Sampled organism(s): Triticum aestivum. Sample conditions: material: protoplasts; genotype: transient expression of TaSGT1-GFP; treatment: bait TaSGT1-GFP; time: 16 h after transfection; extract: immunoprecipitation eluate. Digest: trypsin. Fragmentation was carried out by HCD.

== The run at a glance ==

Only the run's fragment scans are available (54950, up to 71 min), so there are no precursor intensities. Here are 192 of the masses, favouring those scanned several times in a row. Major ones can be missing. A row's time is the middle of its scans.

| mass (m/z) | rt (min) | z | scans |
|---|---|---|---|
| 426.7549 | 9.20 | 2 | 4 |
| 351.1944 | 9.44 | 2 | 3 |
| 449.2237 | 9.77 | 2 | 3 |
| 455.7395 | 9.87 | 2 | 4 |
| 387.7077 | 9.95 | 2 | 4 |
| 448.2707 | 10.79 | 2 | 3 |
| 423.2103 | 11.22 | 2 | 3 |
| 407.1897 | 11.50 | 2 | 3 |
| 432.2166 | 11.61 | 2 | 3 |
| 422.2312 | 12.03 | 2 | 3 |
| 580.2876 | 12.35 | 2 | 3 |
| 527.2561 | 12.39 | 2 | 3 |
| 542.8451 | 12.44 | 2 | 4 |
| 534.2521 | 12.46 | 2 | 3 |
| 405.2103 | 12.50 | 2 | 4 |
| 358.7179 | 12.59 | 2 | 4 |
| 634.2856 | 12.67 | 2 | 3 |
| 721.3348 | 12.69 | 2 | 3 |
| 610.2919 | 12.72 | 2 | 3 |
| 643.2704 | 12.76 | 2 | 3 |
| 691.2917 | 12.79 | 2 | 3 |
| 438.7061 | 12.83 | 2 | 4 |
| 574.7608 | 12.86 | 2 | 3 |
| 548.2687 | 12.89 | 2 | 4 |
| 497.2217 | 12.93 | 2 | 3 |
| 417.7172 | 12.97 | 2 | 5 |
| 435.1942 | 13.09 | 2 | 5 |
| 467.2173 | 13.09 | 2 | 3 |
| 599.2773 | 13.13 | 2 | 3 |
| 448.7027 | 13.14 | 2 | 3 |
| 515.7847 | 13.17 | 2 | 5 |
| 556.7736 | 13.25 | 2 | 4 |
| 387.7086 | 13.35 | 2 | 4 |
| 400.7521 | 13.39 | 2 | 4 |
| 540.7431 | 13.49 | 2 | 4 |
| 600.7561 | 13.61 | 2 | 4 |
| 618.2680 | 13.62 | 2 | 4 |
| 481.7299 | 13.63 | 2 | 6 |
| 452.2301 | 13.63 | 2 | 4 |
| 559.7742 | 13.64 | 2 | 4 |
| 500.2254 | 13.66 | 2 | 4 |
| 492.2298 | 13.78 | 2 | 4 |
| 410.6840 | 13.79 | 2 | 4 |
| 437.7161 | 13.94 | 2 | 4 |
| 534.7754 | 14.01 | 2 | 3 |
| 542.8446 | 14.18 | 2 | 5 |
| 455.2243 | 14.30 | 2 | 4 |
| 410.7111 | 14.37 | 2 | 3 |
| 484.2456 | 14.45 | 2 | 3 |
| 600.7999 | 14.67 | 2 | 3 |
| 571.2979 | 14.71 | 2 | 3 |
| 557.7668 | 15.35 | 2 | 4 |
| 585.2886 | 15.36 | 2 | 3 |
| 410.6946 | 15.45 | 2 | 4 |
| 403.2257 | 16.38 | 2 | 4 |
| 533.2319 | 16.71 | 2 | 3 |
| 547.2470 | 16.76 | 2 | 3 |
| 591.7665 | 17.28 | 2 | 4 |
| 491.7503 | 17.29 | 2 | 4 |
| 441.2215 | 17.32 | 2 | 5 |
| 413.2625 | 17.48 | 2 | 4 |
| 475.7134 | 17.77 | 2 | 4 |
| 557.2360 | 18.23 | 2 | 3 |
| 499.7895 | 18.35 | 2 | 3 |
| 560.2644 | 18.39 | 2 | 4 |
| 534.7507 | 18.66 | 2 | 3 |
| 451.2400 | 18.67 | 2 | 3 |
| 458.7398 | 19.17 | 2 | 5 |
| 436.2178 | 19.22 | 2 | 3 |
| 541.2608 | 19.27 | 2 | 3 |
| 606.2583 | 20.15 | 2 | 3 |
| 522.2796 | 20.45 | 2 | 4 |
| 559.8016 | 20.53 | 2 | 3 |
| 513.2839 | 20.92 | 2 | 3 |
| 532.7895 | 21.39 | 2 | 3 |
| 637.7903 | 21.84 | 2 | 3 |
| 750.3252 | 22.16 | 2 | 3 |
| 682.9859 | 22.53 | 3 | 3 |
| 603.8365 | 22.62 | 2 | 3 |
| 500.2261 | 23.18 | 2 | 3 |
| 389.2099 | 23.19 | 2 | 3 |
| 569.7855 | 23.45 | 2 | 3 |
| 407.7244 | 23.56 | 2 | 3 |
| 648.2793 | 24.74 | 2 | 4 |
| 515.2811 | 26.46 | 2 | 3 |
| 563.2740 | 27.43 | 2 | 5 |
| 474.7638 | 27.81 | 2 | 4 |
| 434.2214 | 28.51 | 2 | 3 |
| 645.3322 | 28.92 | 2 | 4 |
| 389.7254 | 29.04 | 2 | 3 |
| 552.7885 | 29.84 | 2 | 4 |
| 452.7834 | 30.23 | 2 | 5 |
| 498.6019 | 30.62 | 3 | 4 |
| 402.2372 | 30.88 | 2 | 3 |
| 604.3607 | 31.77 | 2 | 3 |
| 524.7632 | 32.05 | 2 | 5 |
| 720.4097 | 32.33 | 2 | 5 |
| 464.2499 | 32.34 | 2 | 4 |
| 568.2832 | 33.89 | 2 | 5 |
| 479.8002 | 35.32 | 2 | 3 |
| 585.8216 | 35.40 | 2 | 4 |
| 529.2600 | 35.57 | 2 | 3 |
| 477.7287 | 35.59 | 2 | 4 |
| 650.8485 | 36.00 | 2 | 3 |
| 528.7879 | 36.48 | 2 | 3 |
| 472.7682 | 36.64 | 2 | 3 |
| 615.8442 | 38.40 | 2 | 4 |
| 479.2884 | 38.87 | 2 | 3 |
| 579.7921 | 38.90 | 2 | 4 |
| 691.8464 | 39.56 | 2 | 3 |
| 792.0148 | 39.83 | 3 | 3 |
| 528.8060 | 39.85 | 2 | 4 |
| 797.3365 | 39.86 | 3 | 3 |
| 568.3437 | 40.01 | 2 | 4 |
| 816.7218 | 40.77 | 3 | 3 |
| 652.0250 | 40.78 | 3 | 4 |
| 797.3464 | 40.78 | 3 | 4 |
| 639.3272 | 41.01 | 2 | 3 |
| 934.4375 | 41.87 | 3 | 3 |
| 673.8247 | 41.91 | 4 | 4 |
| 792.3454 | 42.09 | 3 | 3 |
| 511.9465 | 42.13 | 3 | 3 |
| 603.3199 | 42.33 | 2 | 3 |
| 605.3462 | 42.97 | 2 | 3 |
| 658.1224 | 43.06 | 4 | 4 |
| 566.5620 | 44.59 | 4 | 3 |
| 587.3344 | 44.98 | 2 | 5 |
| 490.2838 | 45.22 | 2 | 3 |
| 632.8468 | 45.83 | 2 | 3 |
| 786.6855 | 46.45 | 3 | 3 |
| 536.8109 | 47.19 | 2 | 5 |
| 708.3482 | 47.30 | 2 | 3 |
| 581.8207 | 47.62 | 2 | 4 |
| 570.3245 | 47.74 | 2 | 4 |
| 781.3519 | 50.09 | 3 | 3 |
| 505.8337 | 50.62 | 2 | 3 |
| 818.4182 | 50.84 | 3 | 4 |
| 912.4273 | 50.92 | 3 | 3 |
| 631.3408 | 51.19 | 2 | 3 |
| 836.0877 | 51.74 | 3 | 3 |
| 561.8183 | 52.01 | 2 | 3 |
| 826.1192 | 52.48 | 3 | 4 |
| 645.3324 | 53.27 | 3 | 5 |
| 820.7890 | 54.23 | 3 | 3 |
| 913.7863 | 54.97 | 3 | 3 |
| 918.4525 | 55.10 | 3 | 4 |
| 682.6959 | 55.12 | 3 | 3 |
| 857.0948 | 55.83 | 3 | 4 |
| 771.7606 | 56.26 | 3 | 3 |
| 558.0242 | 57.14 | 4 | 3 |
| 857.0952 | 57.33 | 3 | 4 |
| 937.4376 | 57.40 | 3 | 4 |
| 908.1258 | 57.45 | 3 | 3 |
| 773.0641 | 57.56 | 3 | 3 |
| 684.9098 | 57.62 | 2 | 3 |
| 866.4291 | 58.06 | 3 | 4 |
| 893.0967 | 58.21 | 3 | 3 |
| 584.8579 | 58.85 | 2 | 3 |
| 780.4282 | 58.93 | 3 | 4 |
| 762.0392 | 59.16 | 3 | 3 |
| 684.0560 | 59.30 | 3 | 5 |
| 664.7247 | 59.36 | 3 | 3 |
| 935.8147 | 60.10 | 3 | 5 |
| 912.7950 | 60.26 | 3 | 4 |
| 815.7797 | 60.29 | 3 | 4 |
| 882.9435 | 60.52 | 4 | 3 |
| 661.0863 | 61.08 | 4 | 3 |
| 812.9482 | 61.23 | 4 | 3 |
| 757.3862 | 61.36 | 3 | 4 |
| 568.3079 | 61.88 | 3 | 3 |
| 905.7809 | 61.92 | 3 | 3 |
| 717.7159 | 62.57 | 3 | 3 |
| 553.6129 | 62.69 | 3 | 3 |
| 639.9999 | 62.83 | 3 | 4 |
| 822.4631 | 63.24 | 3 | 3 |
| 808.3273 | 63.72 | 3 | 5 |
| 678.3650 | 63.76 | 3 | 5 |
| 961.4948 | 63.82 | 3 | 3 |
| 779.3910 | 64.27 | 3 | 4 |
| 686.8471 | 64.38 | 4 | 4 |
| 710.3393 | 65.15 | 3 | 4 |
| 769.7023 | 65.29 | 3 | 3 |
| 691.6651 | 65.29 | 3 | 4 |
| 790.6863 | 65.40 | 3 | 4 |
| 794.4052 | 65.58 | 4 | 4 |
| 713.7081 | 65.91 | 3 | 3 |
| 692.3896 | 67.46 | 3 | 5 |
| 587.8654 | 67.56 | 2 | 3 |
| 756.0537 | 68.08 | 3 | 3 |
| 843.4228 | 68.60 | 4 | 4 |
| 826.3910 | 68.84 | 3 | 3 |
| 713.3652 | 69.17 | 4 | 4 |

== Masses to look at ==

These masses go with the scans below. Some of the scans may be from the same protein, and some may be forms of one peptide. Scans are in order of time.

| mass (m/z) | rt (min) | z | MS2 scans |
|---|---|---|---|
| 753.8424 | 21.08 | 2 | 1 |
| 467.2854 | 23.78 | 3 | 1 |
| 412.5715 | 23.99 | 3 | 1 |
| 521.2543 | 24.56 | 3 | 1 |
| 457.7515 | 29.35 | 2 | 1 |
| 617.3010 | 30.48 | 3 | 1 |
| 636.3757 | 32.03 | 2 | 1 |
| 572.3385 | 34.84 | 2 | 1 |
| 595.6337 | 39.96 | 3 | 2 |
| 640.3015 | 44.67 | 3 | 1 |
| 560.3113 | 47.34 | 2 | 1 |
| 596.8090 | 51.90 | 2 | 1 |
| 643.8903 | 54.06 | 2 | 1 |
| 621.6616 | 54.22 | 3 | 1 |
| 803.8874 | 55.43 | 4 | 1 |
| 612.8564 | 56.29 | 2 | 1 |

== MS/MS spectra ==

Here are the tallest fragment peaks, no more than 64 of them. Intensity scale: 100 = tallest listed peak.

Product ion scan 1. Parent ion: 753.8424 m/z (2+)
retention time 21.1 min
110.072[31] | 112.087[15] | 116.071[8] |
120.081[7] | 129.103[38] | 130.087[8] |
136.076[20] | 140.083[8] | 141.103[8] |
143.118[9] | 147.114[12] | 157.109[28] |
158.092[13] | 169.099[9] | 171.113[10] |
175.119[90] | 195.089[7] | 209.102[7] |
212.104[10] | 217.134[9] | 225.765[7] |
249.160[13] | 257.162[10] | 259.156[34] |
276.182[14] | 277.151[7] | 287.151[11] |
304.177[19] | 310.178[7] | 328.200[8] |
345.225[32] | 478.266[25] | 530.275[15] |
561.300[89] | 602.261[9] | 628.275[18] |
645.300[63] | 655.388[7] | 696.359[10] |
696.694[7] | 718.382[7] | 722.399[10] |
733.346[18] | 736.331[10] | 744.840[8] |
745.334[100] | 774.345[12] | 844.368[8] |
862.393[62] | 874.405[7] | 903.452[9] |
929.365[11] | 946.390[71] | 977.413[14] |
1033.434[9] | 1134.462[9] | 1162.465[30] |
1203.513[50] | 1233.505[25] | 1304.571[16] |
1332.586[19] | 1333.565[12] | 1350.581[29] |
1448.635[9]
Leading candidate: RFPEDEGDSEAVR
Probability: 0.99
Close rivals: none found
Source protein: 30S ribosomal protein S21, chloroplastic (LOC123144299, A0A3B6QG71)
Assigned peaks:
112.087 → immonium R-NH3
120.081 → immonium F
143.118 → internal AV-CO
157.109 → y1-H2O
158.092 → y1-NH3
171.113 → internal AV
175.119 → y1
257.162 → y2-NH3
276.182 → a2
287.151 → b2-NH3
304.177 → b2
328.200 → y3-NH3
345.225 → y3
530.275 → b4
561.300 → y5
602.261 → y11++
628.275 → b5-NH3
645.300 → b5
733.346 → y7
744.840 → precursor-H2O++
745.334 → precursor-NH3++
774.345 → b6
862.393 → y8
929.365 → b8-NH3
946.390 → b8
977.413 → y9
1162.465 → b10
1203.513 → y11
1233.505 → b11
1333.565 → y12-NH3
1350.581 → y12

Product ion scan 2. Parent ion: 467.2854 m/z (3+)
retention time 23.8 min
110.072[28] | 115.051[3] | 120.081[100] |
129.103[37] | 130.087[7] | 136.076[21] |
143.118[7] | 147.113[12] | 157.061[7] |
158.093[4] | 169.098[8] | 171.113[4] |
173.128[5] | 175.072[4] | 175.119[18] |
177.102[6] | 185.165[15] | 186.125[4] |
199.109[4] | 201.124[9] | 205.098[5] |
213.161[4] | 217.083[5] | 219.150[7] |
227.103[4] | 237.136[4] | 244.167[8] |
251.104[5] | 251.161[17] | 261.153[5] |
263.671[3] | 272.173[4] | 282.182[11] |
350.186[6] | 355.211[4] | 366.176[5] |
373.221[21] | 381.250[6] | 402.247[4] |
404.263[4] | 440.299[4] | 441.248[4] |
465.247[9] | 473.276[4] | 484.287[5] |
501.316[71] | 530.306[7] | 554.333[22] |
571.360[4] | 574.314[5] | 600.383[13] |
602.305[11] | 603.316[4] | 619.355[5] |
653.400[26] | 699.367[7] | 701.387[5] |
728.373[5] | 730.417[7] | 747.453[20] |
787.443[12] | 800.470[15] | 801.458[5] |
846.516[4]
Leading candidate: SGKPALVFVPTRK
Probability: 0.99
Close rivals: none found
Source protein: RNA helicase (LOC123143060, A0A3B6Q946)
Assigned peaks:
120.081 → immonium F
129.103 → y1-H2O
130.087 → y1-NH3
147.113 → y1
169.098 → internal PA
171.113 → internal PT-CO
185.165 → internal LV-CO
186.125 → internal GK
199.109 → internal PT
213.161 → internal LV
251.161 → y4++
282.182 → internal PAL
355.211 → internal PTR
381.250 → internal PALV
404.263 → y3
441.248 → b5
484.287 → y4-NH3
501.316 → y4
554.333 → b6
600.383 → y5
653.400 → b7
747.453 → y6
800.470 → b8
846.516 → y7

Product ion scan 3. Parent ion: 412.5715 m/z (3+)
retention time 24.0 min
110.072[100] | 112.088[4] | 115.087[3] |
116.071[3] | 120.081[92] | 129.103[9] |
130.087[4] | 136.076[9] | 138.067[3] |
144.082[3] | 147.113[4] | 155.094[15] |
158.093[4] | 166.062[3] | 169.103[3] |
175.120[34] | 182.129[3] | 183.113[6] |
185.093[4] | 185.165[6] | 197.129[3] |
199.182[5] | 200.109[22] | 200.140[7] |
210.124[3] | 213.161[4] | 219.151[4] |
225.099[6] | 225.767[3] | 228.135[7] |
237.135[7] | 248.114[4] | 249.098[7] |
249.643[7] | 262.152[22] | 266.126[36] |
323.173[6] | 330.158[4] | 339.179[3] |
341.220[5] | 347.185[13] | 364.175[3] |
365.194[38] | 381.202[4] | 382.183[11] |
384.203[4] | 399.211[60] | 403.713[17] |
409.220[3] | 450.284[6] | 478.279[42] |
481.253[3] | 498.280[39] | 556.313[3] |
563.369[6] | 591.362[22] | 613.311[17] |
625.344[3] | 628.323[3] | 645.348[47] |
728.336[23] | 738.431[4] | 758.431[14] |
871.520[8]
Leading candidate: HQVLIFVHSR
Probability: 0.99
Close rivals: none found
Source protein: RNA helicase (LOC123143060, A0A3B6Q946)
Assigned peaks:
110.072 → immonium H
112.088 → immonium R-NH3
120.081 → immonium F
158.093 → y1-NH3
175.120 → y1
185.165 → internal VL-CO
200.109 → y3++
200.140 → internal QV-CO
213.161 → internal VL
225.099 → internal HS
228.135 → internal QV
237.135 → internal VH
248.114 → b2-H2O
249.098 → b2-NH3
249.643 → y4++
262.152 → y2
266.126 → b2
341.220 → internal QVL
347.185 → b3-H2O
365.194 → b3
381.202 → y3-H2O
382.183 → y3-NH3
384.203 → internal FVH
399.211 → y3
450.284 → a4
478.279 → b4
481.253 → y4-NH3
498.280 → y4
563.369 → a5
591.362 → b5
628.323 → y5-NH3
645.348 → y5
738.431 → b6
758.431 → y6
871.520 → y7

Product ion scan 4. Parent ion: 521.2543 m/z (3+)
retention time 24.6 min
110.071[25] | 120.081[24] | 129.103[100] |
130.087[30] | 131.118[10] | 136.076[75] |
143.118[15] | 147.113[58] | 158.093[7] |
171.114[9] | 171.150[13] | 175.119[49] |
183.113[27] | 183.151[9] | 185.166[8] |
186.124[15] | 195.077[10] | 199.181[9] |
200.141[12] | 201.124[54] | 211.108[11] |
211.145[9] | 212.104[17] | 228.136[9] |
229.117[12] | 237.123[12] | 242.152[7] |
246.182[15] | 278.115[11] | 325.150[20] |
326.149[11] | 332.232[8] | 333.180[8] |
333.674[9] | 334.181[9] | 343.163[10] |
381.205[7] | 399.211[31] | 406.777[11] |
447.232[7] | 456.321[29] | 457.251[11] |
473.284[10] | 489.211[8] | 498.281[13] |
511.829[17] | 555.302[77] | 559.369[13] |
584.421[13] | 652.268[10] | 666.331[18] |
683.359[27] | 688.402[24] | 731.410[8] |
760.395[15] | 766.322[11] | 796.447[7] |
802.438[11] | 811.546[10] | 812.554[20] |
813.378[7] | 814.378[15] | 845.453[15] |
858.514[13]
Leading candidate: NPNYYNLQGVSHR
Probability: 0.99
Close rivals: none found
Source protein: RNA helicase (LOC123143060, A0A3B6Q946)
Assigned peaks:
110.071 → immonium H
136.076 → immonium Y
158.093 → y1-NH3
175.119 → y1
195.077 → b2-NH3
212.104 → b2
326.149 → b3
333.180 → y6-H2O++
333.674 → y6-NH3++
381.205 → y3-H2O
399.211 → y3
447.232 → y8-NH3++
489.211 → b4
498.281 → y4
555.302 → y5
652.268 → b5
666.331 → y6-NH3
683.359 → y6
766.322 → b6
796.447 → y7

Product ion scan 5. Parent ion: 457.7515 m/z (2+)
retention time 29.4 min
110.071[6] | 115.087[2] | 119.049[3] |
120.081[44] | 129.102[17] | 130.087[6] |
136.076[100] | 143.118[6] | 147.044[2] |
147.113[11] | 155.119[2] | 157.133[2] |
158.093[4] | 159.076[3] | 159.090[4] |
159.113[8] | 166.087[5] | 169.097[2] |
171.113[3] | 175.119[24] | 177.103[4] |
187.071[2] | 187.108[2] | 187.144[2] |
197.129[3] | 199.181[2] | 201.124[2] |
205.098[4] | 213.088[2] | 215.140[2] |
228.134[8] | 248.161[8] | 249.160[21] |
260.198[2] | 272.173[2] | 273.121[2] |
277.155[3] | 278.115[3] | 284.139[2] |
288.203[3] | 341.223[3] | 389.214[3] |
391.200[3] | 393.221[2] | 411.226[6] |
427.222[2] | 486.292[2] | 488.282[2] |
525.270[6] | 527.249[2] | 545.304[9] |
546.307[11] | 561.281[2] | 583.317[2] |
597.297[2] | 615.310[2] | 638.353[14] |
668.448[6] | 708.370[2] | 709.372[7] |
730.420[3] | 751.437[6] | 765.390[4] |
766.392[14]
Leading candidate: YLLNYTK
Probability: 0.98
Close rivals: none found
Source protein: Enoyl reductase (ER) domain-containing protein (CFC21_071927, A0A9R1HI33)
Assigned peaks:
129.102 → y1-H2O
130.087 → y1-NH3
136.076 → immonium Y
147.113 → y1
228.134 → internal LN
248.161 → y2
249.160 → a2
277.155 → b2
278.115 → internal NY
391.200 → internal LNY
411.226 → y3
525.270 → y4
638.353 → y5
751.437 → y6

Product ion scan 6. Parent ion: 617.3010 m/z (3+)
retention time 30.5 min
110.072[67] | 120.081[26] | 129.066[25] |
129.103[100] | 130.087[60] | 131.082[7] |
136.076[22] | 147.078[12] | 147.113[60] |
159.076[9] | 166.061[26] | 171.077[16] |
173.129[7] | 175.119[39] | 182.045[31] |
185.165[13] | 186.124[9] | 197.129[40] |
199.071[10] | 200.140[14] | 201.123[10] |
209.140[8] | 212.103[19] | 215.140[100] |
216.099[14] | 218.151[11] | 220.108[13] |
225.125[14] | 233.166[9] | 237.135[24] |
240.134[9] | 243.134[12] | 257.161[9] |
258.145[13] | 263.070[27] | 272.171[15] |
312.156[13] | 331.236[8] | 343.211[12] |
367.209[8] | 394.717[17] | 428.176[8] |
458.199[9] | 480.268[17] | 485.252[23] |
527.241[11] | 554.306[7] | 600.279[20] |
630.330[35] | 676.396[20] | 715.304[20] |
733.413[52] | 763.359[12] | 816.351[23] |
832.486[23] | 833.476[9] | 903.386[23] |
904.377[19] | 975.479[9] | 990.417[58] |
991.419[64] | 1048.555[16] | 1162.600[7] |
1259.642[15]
Leading candidate: DM(+15.99)TNLPNSEVGPVHAPR
Probability: 0.99
Close rivals: none found
Source protein: RNA helicase (LOC123143060, A0A3B6Q946)
Assigned peaks:
110.072 → immonium H
175.119 → y1
199.071 → b2-CH4SO
263.070 → b2
272.171 → y2
343.211 → y3
367.209 → y7++
428.176 → internal PNSE
480.268 → y4
630.330 → y12++
676.396 → y6
733.413 → y7
832.486 → y8
1048.555 → y10
1162.600 → y11
1259.642 → y12

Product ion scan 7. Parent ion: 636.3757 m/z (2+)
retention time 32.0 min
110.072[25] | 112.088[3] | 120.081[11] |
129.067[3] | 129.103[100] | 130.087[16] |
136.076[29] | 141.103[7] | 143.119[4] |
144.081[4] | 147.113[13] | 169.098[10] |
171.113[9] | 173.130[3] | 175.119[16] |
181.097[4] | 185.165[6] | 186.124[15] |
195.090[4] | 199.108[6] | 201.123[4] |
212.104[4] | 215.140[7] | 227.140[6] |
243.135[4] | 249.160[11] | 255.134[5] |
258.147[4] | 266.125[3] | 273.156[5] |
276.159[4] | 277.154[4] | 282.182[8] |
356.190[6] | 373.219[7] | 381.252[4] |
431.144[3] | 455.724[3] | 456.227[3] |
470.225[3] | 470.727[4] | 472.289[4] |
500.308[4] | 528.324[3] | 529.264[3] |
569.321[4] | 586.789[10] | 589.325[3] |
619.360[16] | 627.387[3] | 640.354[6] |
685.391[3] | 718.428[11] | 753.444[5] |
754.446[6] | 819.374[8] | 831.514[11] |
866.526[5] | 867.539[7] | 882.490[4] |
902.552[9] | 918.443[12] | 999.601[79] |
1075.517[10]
Relative to scan 2, this peptide measures about 128.10 Da lighter. Shifted by that mass: scan 2's y4 to 373.219 (y3 here), y5 to 472.289 (y4 here), y6 to 619.360 (y5 here), y7 to 718.428 (y6 here).
Leading candidate: SGKPALVFVPTR
Probability: 0.99
Close rivals: none found
Source protein: RNA helicase (LOC123143060, A0A3B6Q946)
Assigned peaks:
112.088 → immonium R-NH3
120.081 → immonium F
175.119 → y1
273.156 → b3
282.182 → internal PAL
356.190 → y3-NH3
373.219 → y3
381.252 → internal PALV
472.289 → y4
500.308 → y9++
528.324 → internal PALVF
619.360 → y5
627.387 → internal PALVFV
718.428 → y6
831.514 → y7
902.552 → y8
999.601 → y9

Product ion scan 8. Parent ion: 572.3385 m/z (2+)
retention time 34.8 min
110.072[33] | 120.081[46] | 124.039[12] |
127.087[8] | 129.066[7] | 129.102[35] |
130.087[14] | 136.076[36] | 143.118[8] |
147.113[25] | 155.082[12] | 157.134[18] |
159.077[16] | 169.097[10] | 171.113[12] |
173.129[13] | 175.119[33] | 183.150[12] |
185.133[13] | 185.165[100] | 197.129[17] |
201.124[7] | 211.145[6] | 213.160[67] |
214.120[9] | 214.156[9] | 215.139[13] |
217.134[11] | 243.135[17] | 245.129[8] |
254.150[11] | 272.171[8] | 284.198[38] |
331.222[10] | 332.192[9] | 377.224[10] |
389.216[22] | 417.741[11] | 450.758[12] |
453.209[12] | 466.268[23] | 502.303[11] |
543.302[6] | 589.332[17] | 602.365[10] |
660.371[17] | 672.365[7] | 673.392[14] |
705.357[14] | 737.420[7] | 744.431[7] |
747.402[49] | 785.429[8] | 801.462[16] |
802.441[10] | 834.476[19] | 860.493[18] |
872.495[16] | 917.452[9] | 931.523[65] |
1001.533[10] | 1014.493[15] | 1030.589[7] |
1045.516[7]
Leading candidate: IVALSASLGNAK
Probability: 0.99
Close rivals: none found
Source protein: RNA helicase (LOC123143060, A0A3B6Q946)
Assigned peaks:
129.102 → y1-H2O
130.087 → y1-NH3
143.118 → internal VA-CO
147.113 → y1
159.077 → internal SA
171.113 → internal VA
185.165 → a2
201.124 → y2-NH3
213.160 → b2
284.198 → b3
332.192 → y3
389.216 → y4
466.268 → y10++
502.303 → y5
589.332 → y6
660.371 → y7
747.402 → y8
860.493 → y9
931.523 → y10
1030.589 → y11

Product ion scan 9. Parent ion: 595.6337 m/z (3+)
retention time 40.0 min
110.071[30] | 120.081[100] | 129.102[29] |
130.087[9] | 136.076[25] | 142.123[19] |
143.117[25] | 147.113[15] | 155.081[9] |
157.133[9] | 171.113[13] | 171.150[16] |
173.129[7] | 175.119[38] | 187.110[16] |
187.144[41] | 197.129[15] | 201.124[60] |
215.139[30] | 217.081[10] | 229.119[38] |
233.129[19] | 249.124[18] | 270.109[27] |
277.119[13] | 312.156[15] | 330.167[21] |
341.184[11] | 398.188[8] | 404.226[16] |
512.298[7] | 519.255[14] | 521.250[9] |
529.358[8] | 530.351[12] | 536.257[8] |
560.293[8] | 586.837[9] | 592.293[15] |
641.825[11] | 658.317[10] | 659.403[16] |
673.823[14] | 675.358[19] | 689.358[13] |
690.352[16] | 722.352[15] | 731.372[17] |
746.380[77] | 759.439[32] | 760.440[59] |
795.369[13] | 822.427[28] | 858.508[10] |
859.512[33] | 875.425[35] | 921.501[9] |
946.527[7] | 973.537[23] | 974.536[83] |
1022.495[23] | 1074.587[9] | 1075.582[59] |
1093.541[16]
Leading candidate: DLLPYGFAIHHAGM(+15.99)AR
Probability: 0.99
Close rivals: none found
Source protein: RNA helicase (LOC123143060, A0A3B6Q946)
Assigned peaks:
110.071 → immonium H
120.081 → immonium F
136.076 → immonium Y
175.119 → y1
201.124 → a2
229.119 → b2
398.188 → y7++
521.250 → y5
560.293 → y11-CH4SO++
592.293 → y11++
641.825 → y12-CH4SO++
673.823 → y12++
690.352 → y13-CH4SO++
722.352 → y13++
731.372 → y7-CH4SO
795.369 → y7
Looks chimeric with: ITDVTEQILR/2 at m/z 594.33, with b2 215.139, b3 330.167, y6 759.439, y7 858.508, y8 973.537, y9 1074.587

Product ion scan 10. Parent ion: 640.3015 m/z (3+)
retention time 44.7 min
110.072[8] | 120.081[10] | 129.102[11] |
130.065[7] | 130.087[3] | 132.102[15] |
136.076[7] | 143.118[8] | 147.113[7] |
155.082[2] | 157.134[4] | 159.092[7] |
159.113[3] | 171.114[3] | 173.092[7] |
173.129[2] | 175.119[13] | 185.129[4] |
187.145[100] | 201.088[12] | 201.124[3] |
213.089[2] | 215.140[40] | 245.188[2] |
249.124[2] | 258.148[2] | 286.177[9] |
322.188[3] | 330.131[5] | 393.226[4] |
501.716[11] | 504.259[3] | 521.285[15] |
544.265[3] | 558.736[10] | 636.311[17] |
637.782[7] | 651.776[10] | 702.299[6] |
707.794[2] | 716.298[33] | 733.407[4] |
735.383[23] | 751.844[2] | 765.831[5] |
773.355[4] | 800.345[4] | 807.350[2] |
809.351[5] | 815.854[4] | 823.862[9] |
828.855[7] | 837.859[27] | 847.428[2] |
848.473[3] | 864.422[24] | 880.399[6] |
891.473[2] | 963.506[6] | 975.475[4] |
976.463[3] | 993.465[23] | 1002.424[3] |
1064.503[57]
Leading candidate: TRRDEDNDNWEVSGIL
Probability: 0.99
Close rivals: none found
Source protein: 30S ribosomal protein S21, chloroplastic (LOC123144299, A0A3B6QG71)
Assigned peaks:
132.102 → y1
159.092 → immonium W
245.188 → y2
501.716 → b8++
558.736 → b9++
651.776 → b10++
716.298 → b11++
765.831 → b12++
773.355 → b6
800.345 → b13-H2O++
809.351 → b13++
828.855 → b14-H2O++
837.859 → b14++
1002.424 → b8

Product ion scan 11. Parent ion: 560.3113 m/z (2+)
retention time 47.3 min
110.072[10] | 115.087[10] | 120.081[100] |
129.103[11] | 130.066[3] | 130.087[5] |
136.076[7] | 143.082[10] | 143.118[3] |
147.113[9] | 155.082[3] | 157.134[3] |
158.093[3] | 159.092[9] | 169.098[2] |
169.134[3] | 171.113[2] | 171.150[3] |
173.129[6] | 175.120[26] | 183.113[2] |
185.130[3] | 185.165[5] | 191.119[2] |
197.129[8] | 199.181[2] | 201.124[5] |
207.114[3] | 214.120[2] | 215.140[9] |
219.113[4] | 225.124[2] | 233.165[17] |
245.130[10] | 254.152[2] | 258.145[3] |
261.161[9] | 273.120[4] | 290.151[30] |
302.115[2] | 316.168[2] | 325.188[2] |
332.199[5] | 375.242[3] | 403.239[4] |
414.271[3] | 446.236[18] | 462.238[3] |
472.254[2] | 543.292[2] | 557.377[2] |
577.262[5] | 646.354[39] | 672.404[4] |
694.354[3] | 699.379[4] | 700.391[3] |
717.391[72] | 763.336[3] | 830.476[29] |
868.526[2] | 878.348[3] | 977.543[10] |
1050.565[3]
Leading candidate: AAFLASLGVDR
Probability: 0.99
Close rivals: none found
Source protein: Enoyl reductase (ER) domain-containing protein (CFC21_071927, A0A9R1HI33)
Assigned peaks:
115.087 → a2
120.081 → immonium F
143.082 → b2
143.118 → internal LG-CO
157.134 → internal LA-CO
158.093 → y1-NH3
171.113 → internal LG
173.129 → internal SL-CO
175.120 → y1
183.113 → internal SL-H2O
185.130 → internal LA
191.119 → internal AF-CO
201.124 → internal SL
219.113 → internal AF
233.165 → internal FL-CO
258.145 → internal SLG
261.161 → internal FL
273.120 → y2-NH3
290.151 → b3
332.199 → internal AFL
375.242 → a4
403.239 → b4
446.236 → y4
543.292 → b6-H2O
646.354 → y6
699.379 → y7-H2O
717.391 → y7
830.476 → b9
977.543 → y9

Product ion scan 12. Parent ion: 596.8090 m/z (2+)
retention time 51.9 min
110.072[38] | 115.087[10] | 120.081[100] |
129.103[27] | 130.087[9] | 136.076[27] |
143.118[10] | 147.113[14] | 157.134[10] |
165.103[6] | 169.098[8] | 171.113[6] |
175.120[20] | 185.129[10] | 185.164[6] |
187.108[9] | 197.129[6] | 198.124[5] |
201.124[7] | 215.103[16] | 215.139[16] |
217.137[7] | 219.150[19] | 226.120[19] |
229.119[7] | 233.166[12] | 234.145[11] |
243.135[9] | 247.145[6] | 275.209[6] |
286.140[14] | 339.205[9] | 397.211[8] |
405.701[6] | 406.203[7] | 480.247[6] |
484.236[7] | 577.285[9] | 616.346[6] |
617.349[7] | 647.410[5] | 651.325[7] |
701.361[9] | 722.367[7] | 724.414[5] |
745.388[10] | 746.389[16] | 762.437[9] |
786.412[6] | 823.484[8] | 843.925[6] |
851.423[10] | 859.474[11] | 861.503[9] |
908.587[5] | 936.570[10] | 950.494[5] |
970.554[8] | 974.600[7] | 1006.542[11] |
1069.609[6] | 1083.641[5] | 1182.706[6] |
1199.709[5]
Leading candidate: ELVEELFADK
Probability: 0.98
Close rivals: none found
Source protein: RNA helicase (LOC123143060, A0A3B6Q946)
Assigned peaks:
120.081 → immonium F
129.103 → y1-H2O
130.087 → y1-NH3
147.113 → y1
215.139 → a2
243.135 → b2
480.247 → y4
722.367 → y6
851.423 → y7
950.494 → y8
Looks chimeric with: VFANLRPATVLPQLVDASTLKK/4 at m/z 596.10, with b2 247.145, y2 275.209, y6 647.410, y7 762.437, y8 861.503, b9 970.554, b11 1182.706, y11 1199.709

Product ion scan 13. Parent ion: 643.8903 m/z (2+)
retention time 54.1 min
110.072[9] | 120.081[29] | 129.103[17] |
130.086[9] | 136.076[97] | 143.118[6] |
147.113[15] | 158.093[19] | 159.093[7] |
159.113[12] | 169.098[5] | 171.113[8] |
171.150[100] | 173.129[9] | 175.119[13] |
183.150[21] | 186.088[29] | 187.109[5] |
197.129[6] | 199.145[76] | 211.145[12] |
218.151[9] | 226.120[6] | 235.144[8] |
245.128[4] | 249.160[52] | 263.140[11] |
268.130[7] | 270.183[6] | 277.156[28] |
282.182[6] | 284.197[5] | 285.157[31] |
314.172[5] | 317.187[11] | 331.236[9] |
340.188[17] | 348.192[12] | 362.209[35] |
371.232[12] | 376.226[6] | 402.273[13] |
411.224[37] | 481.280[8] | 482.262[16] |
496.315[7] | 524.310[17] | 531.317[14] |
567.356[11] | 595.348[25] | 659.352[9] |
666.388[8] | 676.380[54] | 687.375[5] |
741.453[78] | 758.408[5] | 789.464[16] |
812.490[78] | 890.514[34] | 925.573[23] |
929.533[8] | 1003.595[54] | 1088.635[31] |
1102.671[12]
Leading candidate: VVYIAPIEALAK
Probability: 0.99
Close rivals: none found
Source protein: RNA helicase (LOC123143060, A0A3B6Q946)
Assigned peaks:
129.103 → y1-H2O
130.086 → y1-NH3
136.076 → immonium Y
147.113 → y1
169.098 → internal AP
171.150 → a2
183.150 → internal PI-CO
199.145 → b2
211.145 → internal PI
218.151 → y2
235.144 → internal VY-CO
249.160 → internal YI-CO
263.140 → internal VY
277.156 → internal YI
282.182 → internal IAP
314.172 → internal IEA
331.236 → y3
340.188 → internal PIE
348.192 → internal YIA
362.209 → b3
371.232 → y7++
376.226 → internal VYI
402.273 → y4
411.224 → internal APIE
524.310 → internal PIEAL
531.317 → y5
595.348 → internal PIEALA
741.453 → y7
812.490 → y8
925.573 → y9
1088.635 → y10
Looks chimeric with: NAVLTIPVAFSR/2 at m/z 644.37, with y1 175.119, b2 186.088, b3 285.157, y6 676.380, y7 789.464, y8 890.514, y9 1003.595, y10 1102.671

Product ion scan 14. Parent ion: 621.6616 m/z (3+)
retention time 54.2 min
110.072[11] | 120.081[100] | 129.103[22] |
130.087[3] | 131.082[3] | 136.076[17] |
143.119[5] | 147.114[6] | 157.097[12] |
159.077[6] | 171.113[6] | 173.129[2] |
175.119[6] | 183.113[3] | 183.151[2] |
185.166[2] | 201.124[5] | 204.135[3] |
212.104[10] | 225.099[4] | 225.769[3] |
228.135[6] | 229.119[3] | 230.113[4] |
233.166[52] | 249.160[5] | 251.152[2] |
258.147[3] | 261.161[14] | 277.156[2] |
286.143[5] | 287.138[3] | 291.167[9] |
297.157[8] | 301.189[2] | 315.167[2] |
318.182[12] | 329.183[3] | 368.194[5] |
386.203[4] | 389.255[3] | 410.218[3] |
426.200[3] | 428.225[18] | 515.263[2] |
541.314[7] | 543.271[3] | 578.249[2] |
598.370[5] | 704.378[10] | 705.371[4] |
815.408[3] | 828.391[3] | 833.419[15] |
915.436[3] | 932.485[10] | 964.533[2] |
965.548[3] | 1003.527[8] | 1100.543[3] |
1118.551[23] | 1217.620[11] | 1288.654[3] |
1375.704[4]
Leading candidate: FLGVASAVDAVEYLHSGK
Probability: 0.99
Close rivals: none found
Source protein: Enoyl reductase (ER) domain-containing protein (CFC21_071927, A0A9R1HI33)
Assigned peaks:
110.072 → immonium H
120.081 → immonium F
129.103 → y1-H2O
130.087 → y1-NH3
131.082 → internal AS-CO
136.076 → immonium Y
143.119 → internal LG-CO
147.114 → y1
157.097 → internal GV
159.077 → internal AS
171.113 → internal LG
201.124 → internal VE-CO
204.135 → y2
212.104 → internal ASA-H2O
225.099 → internal HS
228.135 → internal GVA
229.119 → internal VE
230.113 → internal ASA
233.166 → a2
249.160 → internal YL-CO
251.152 → internal LH
258.147 → internal VAS
261.161 → b2
277.156 → internal YL
286.143 → internal AVD
291.167 → y3
315.167 → internal GVAS
318.182 → b3
329.183 → internal VASA
410.218 → y4-H2O
428.225 → y4
541.314 → y5
704.378 → y6
815.408 → y7-H2O
833.419 → y7
932.485 → y8
1003.527 → y9
1100.543 → y10-H2O
1118.551 → y10
1217.620 → y11
1288.654 → y12
1375.704 → y13

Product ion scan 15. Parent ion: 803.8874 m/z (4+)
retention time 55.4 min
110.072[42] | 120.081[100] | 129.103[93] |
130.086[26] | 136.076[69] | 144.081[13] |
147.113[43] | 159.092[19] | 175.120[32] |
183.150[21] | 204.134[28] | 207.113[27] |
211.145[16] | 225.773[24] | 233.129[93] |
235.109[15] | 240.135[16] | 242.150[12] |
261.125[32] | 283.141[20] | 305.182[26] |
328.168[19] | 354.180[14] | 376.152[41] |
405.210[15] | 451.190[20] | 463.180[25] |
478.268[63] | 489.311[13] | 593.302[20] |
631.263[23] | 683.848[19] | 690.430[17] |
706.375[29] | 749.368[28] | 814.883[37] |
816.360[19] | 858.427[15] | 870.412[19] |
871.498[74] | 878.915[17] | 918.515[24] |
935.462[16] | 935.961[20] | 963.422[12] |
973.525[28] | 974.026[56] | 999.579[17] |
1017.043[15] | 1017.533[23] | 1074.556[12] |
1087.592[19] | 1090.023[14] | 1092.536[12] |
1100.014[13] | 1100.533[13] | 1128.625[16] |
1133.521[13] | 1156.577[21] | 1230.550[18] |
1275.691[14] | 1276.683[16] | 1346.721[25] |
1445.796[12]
Leading candidate: ESAHTDYPITDLLQMMGHASRPLQDNSGK
Probability: 0.90
Close rivals: none found
Source protein: RNA helicase (LOC123143060, A0A3B6Q946)
Assigned peaks:
110.072 → immonium H
129.103 → y1-H2O
130.086 → y1-NH3
136.076 → immonium Y
147.113 → y1
204.134 → y2
376.152 → internal DYP
405.210 → y4
451.190 → b8++
631.263 → y6-NH3
683.848 → y13++
749.368 → y14++
814.883 → y15++
858.427 → y8
870.412 → y16-NH3++
878.915 → y16++
935.462 → y17++
935.961 → y17++ iso1
1100.014 → b20++
1156.577 → y21++
1230.550 → b11

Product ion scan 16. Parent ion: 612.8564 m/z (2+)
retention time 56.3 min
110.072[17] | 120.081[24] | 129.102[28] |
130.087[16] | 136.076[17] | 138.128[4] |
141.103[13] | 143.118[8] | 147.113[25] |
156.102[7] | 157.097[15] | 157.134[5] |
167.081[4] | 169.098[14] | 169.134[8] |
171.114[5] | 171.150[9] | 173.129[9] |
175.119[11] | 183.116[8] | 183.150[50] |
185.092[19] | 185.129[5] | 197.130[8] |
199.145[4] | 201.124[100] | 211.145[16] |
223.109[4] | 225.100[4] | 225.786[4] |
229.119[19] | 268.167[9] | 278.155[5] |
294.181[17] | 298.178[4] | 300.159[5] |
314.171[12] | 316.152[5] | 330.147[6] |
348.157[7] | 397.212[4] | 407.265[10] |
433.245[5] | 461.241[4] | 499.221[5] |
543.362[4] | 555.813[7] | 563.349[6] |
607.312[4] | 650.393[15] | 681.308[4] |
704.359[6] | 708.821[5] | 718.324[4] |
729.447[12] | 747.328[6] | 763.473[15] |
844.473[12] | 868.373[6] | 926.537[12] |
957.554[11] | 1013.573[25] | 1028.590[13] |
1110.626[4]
Leading candidate: VPAIDWGVIVR
Probability: 0.90
Close rivals: none found
Source protein: DUF3730 domain-containing protein (CFC21_046052, A0A9R1FV71)
Assigned peaks:
169.134 → a2
175.119 → y1
197.130 → b2
268.167 → b3
543.362 → y5
729.447 → y6
844.473 → y7
957.554 → y8
1028.590 → y9
Looks chimeric with: LPSYLSGVLFK/2 at m/z 612.36, with y1 147.113, b2 211.145, y2 294.181, b3 298.178, y3 407.265, b4 461.241, y6 650.393, y7 763.473, y8 926.537, y9 1013.573, y10 1110.626

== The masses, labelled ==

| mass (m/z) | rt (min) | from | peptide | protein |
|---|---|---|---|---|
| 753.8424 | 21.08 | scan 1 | RFPEDEGDSEAVR | 30S ribosomal protein S21, chloroplastic (A0A3B6QG71) |
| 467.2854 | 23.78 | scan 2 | SGKPALVFVPTRK | RNA helicase (A0A3B6Q946) |
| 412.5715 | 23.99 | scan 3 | HQVLIFVHSR | RNA helicase (A0A3B6Q946) |
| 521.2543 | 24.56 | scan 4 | NPNYYNLQGVSHR | RNA helicase (A0A3B6Q946) |
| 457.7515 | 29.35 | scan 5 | YLLNYTK | Enoyl reductase (ER) domain-containing protein (A0A9R1HI33) |
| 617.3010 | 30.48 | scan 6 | DM(+15.99)TNLPNSEVGPVHAPR | RNA helicase (A0A3B6Q946) |
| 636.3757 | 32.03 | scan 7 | SGKPALVFVPTR | RNA helicase (A0A3B6Q946) |
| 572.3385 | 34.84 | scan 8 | IVALSASLGNAK | RNA helicase (A0A3B6Q946) |
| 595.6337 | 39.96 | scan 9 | DLLPYGFAIHHAGM(+15.99)AR | RNA helicase (A0A3B6Q946) |
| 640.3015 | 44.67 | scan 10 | TRRDEDNDNWEVSGIL | 30S ribosomal protein S21, chloroplastic (A0A3B6QG71) |
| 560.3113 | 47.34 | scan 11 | AAFLASLGVDR | Enoyl reductase (ER) domain-containing protein (A0A9R1HI33) |
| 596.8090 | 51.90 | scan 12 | ELVEELFADK | RNA helicase (A0A3B6Q946) |
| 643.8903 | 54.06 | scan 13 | VVYIAPIEALAK | RNA helicase (A0A3B6Q946) |
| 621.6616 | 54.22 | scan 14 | FLGVASAVDAVEYLHSGK | Enoyl reductase (ER) domain-containing protein (A0A9R1HI33) |
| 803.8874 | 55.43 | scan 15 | ESAHTDYPITDLLQMMGHASRPLQDNSGK | RNA helicase (A0A3B6Q946) |
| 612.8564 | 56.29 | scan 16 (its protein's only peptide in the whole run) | VPAIDWGVIVR | DUF3730 domain-containing protein (A0A9R1FV71) (rests on one peptide) |

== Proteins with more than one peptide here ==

- Scans 1 and 10: 2 peptides of 30S ribosomal protein S21, chloroplastic (LOC123144299, A0A3B6QG71). These scans cover residues 114-142 of its 142 residues.
- Scans 2, 3, 4, 6, 7, 8, 9, 12, 13 and 15: 10 peptides of RNA helicase (LOC123143060, A0A3B6Q946). These scans cover residues 757-766, 814-829, 833-842, 1417-1428, 1526-1537, 1595-1607, 1713-1741, 1807-1819 and 2087-2103 of its 2181 residues.
- Scans 5, 11 and 14: 3 peptides of Enoyl reductase (ER) domain-containing protein (CFC21_071927, A0A9R1HI33). These scans cover residues 263-269, 470-480 and 597-614 of its 634 residues.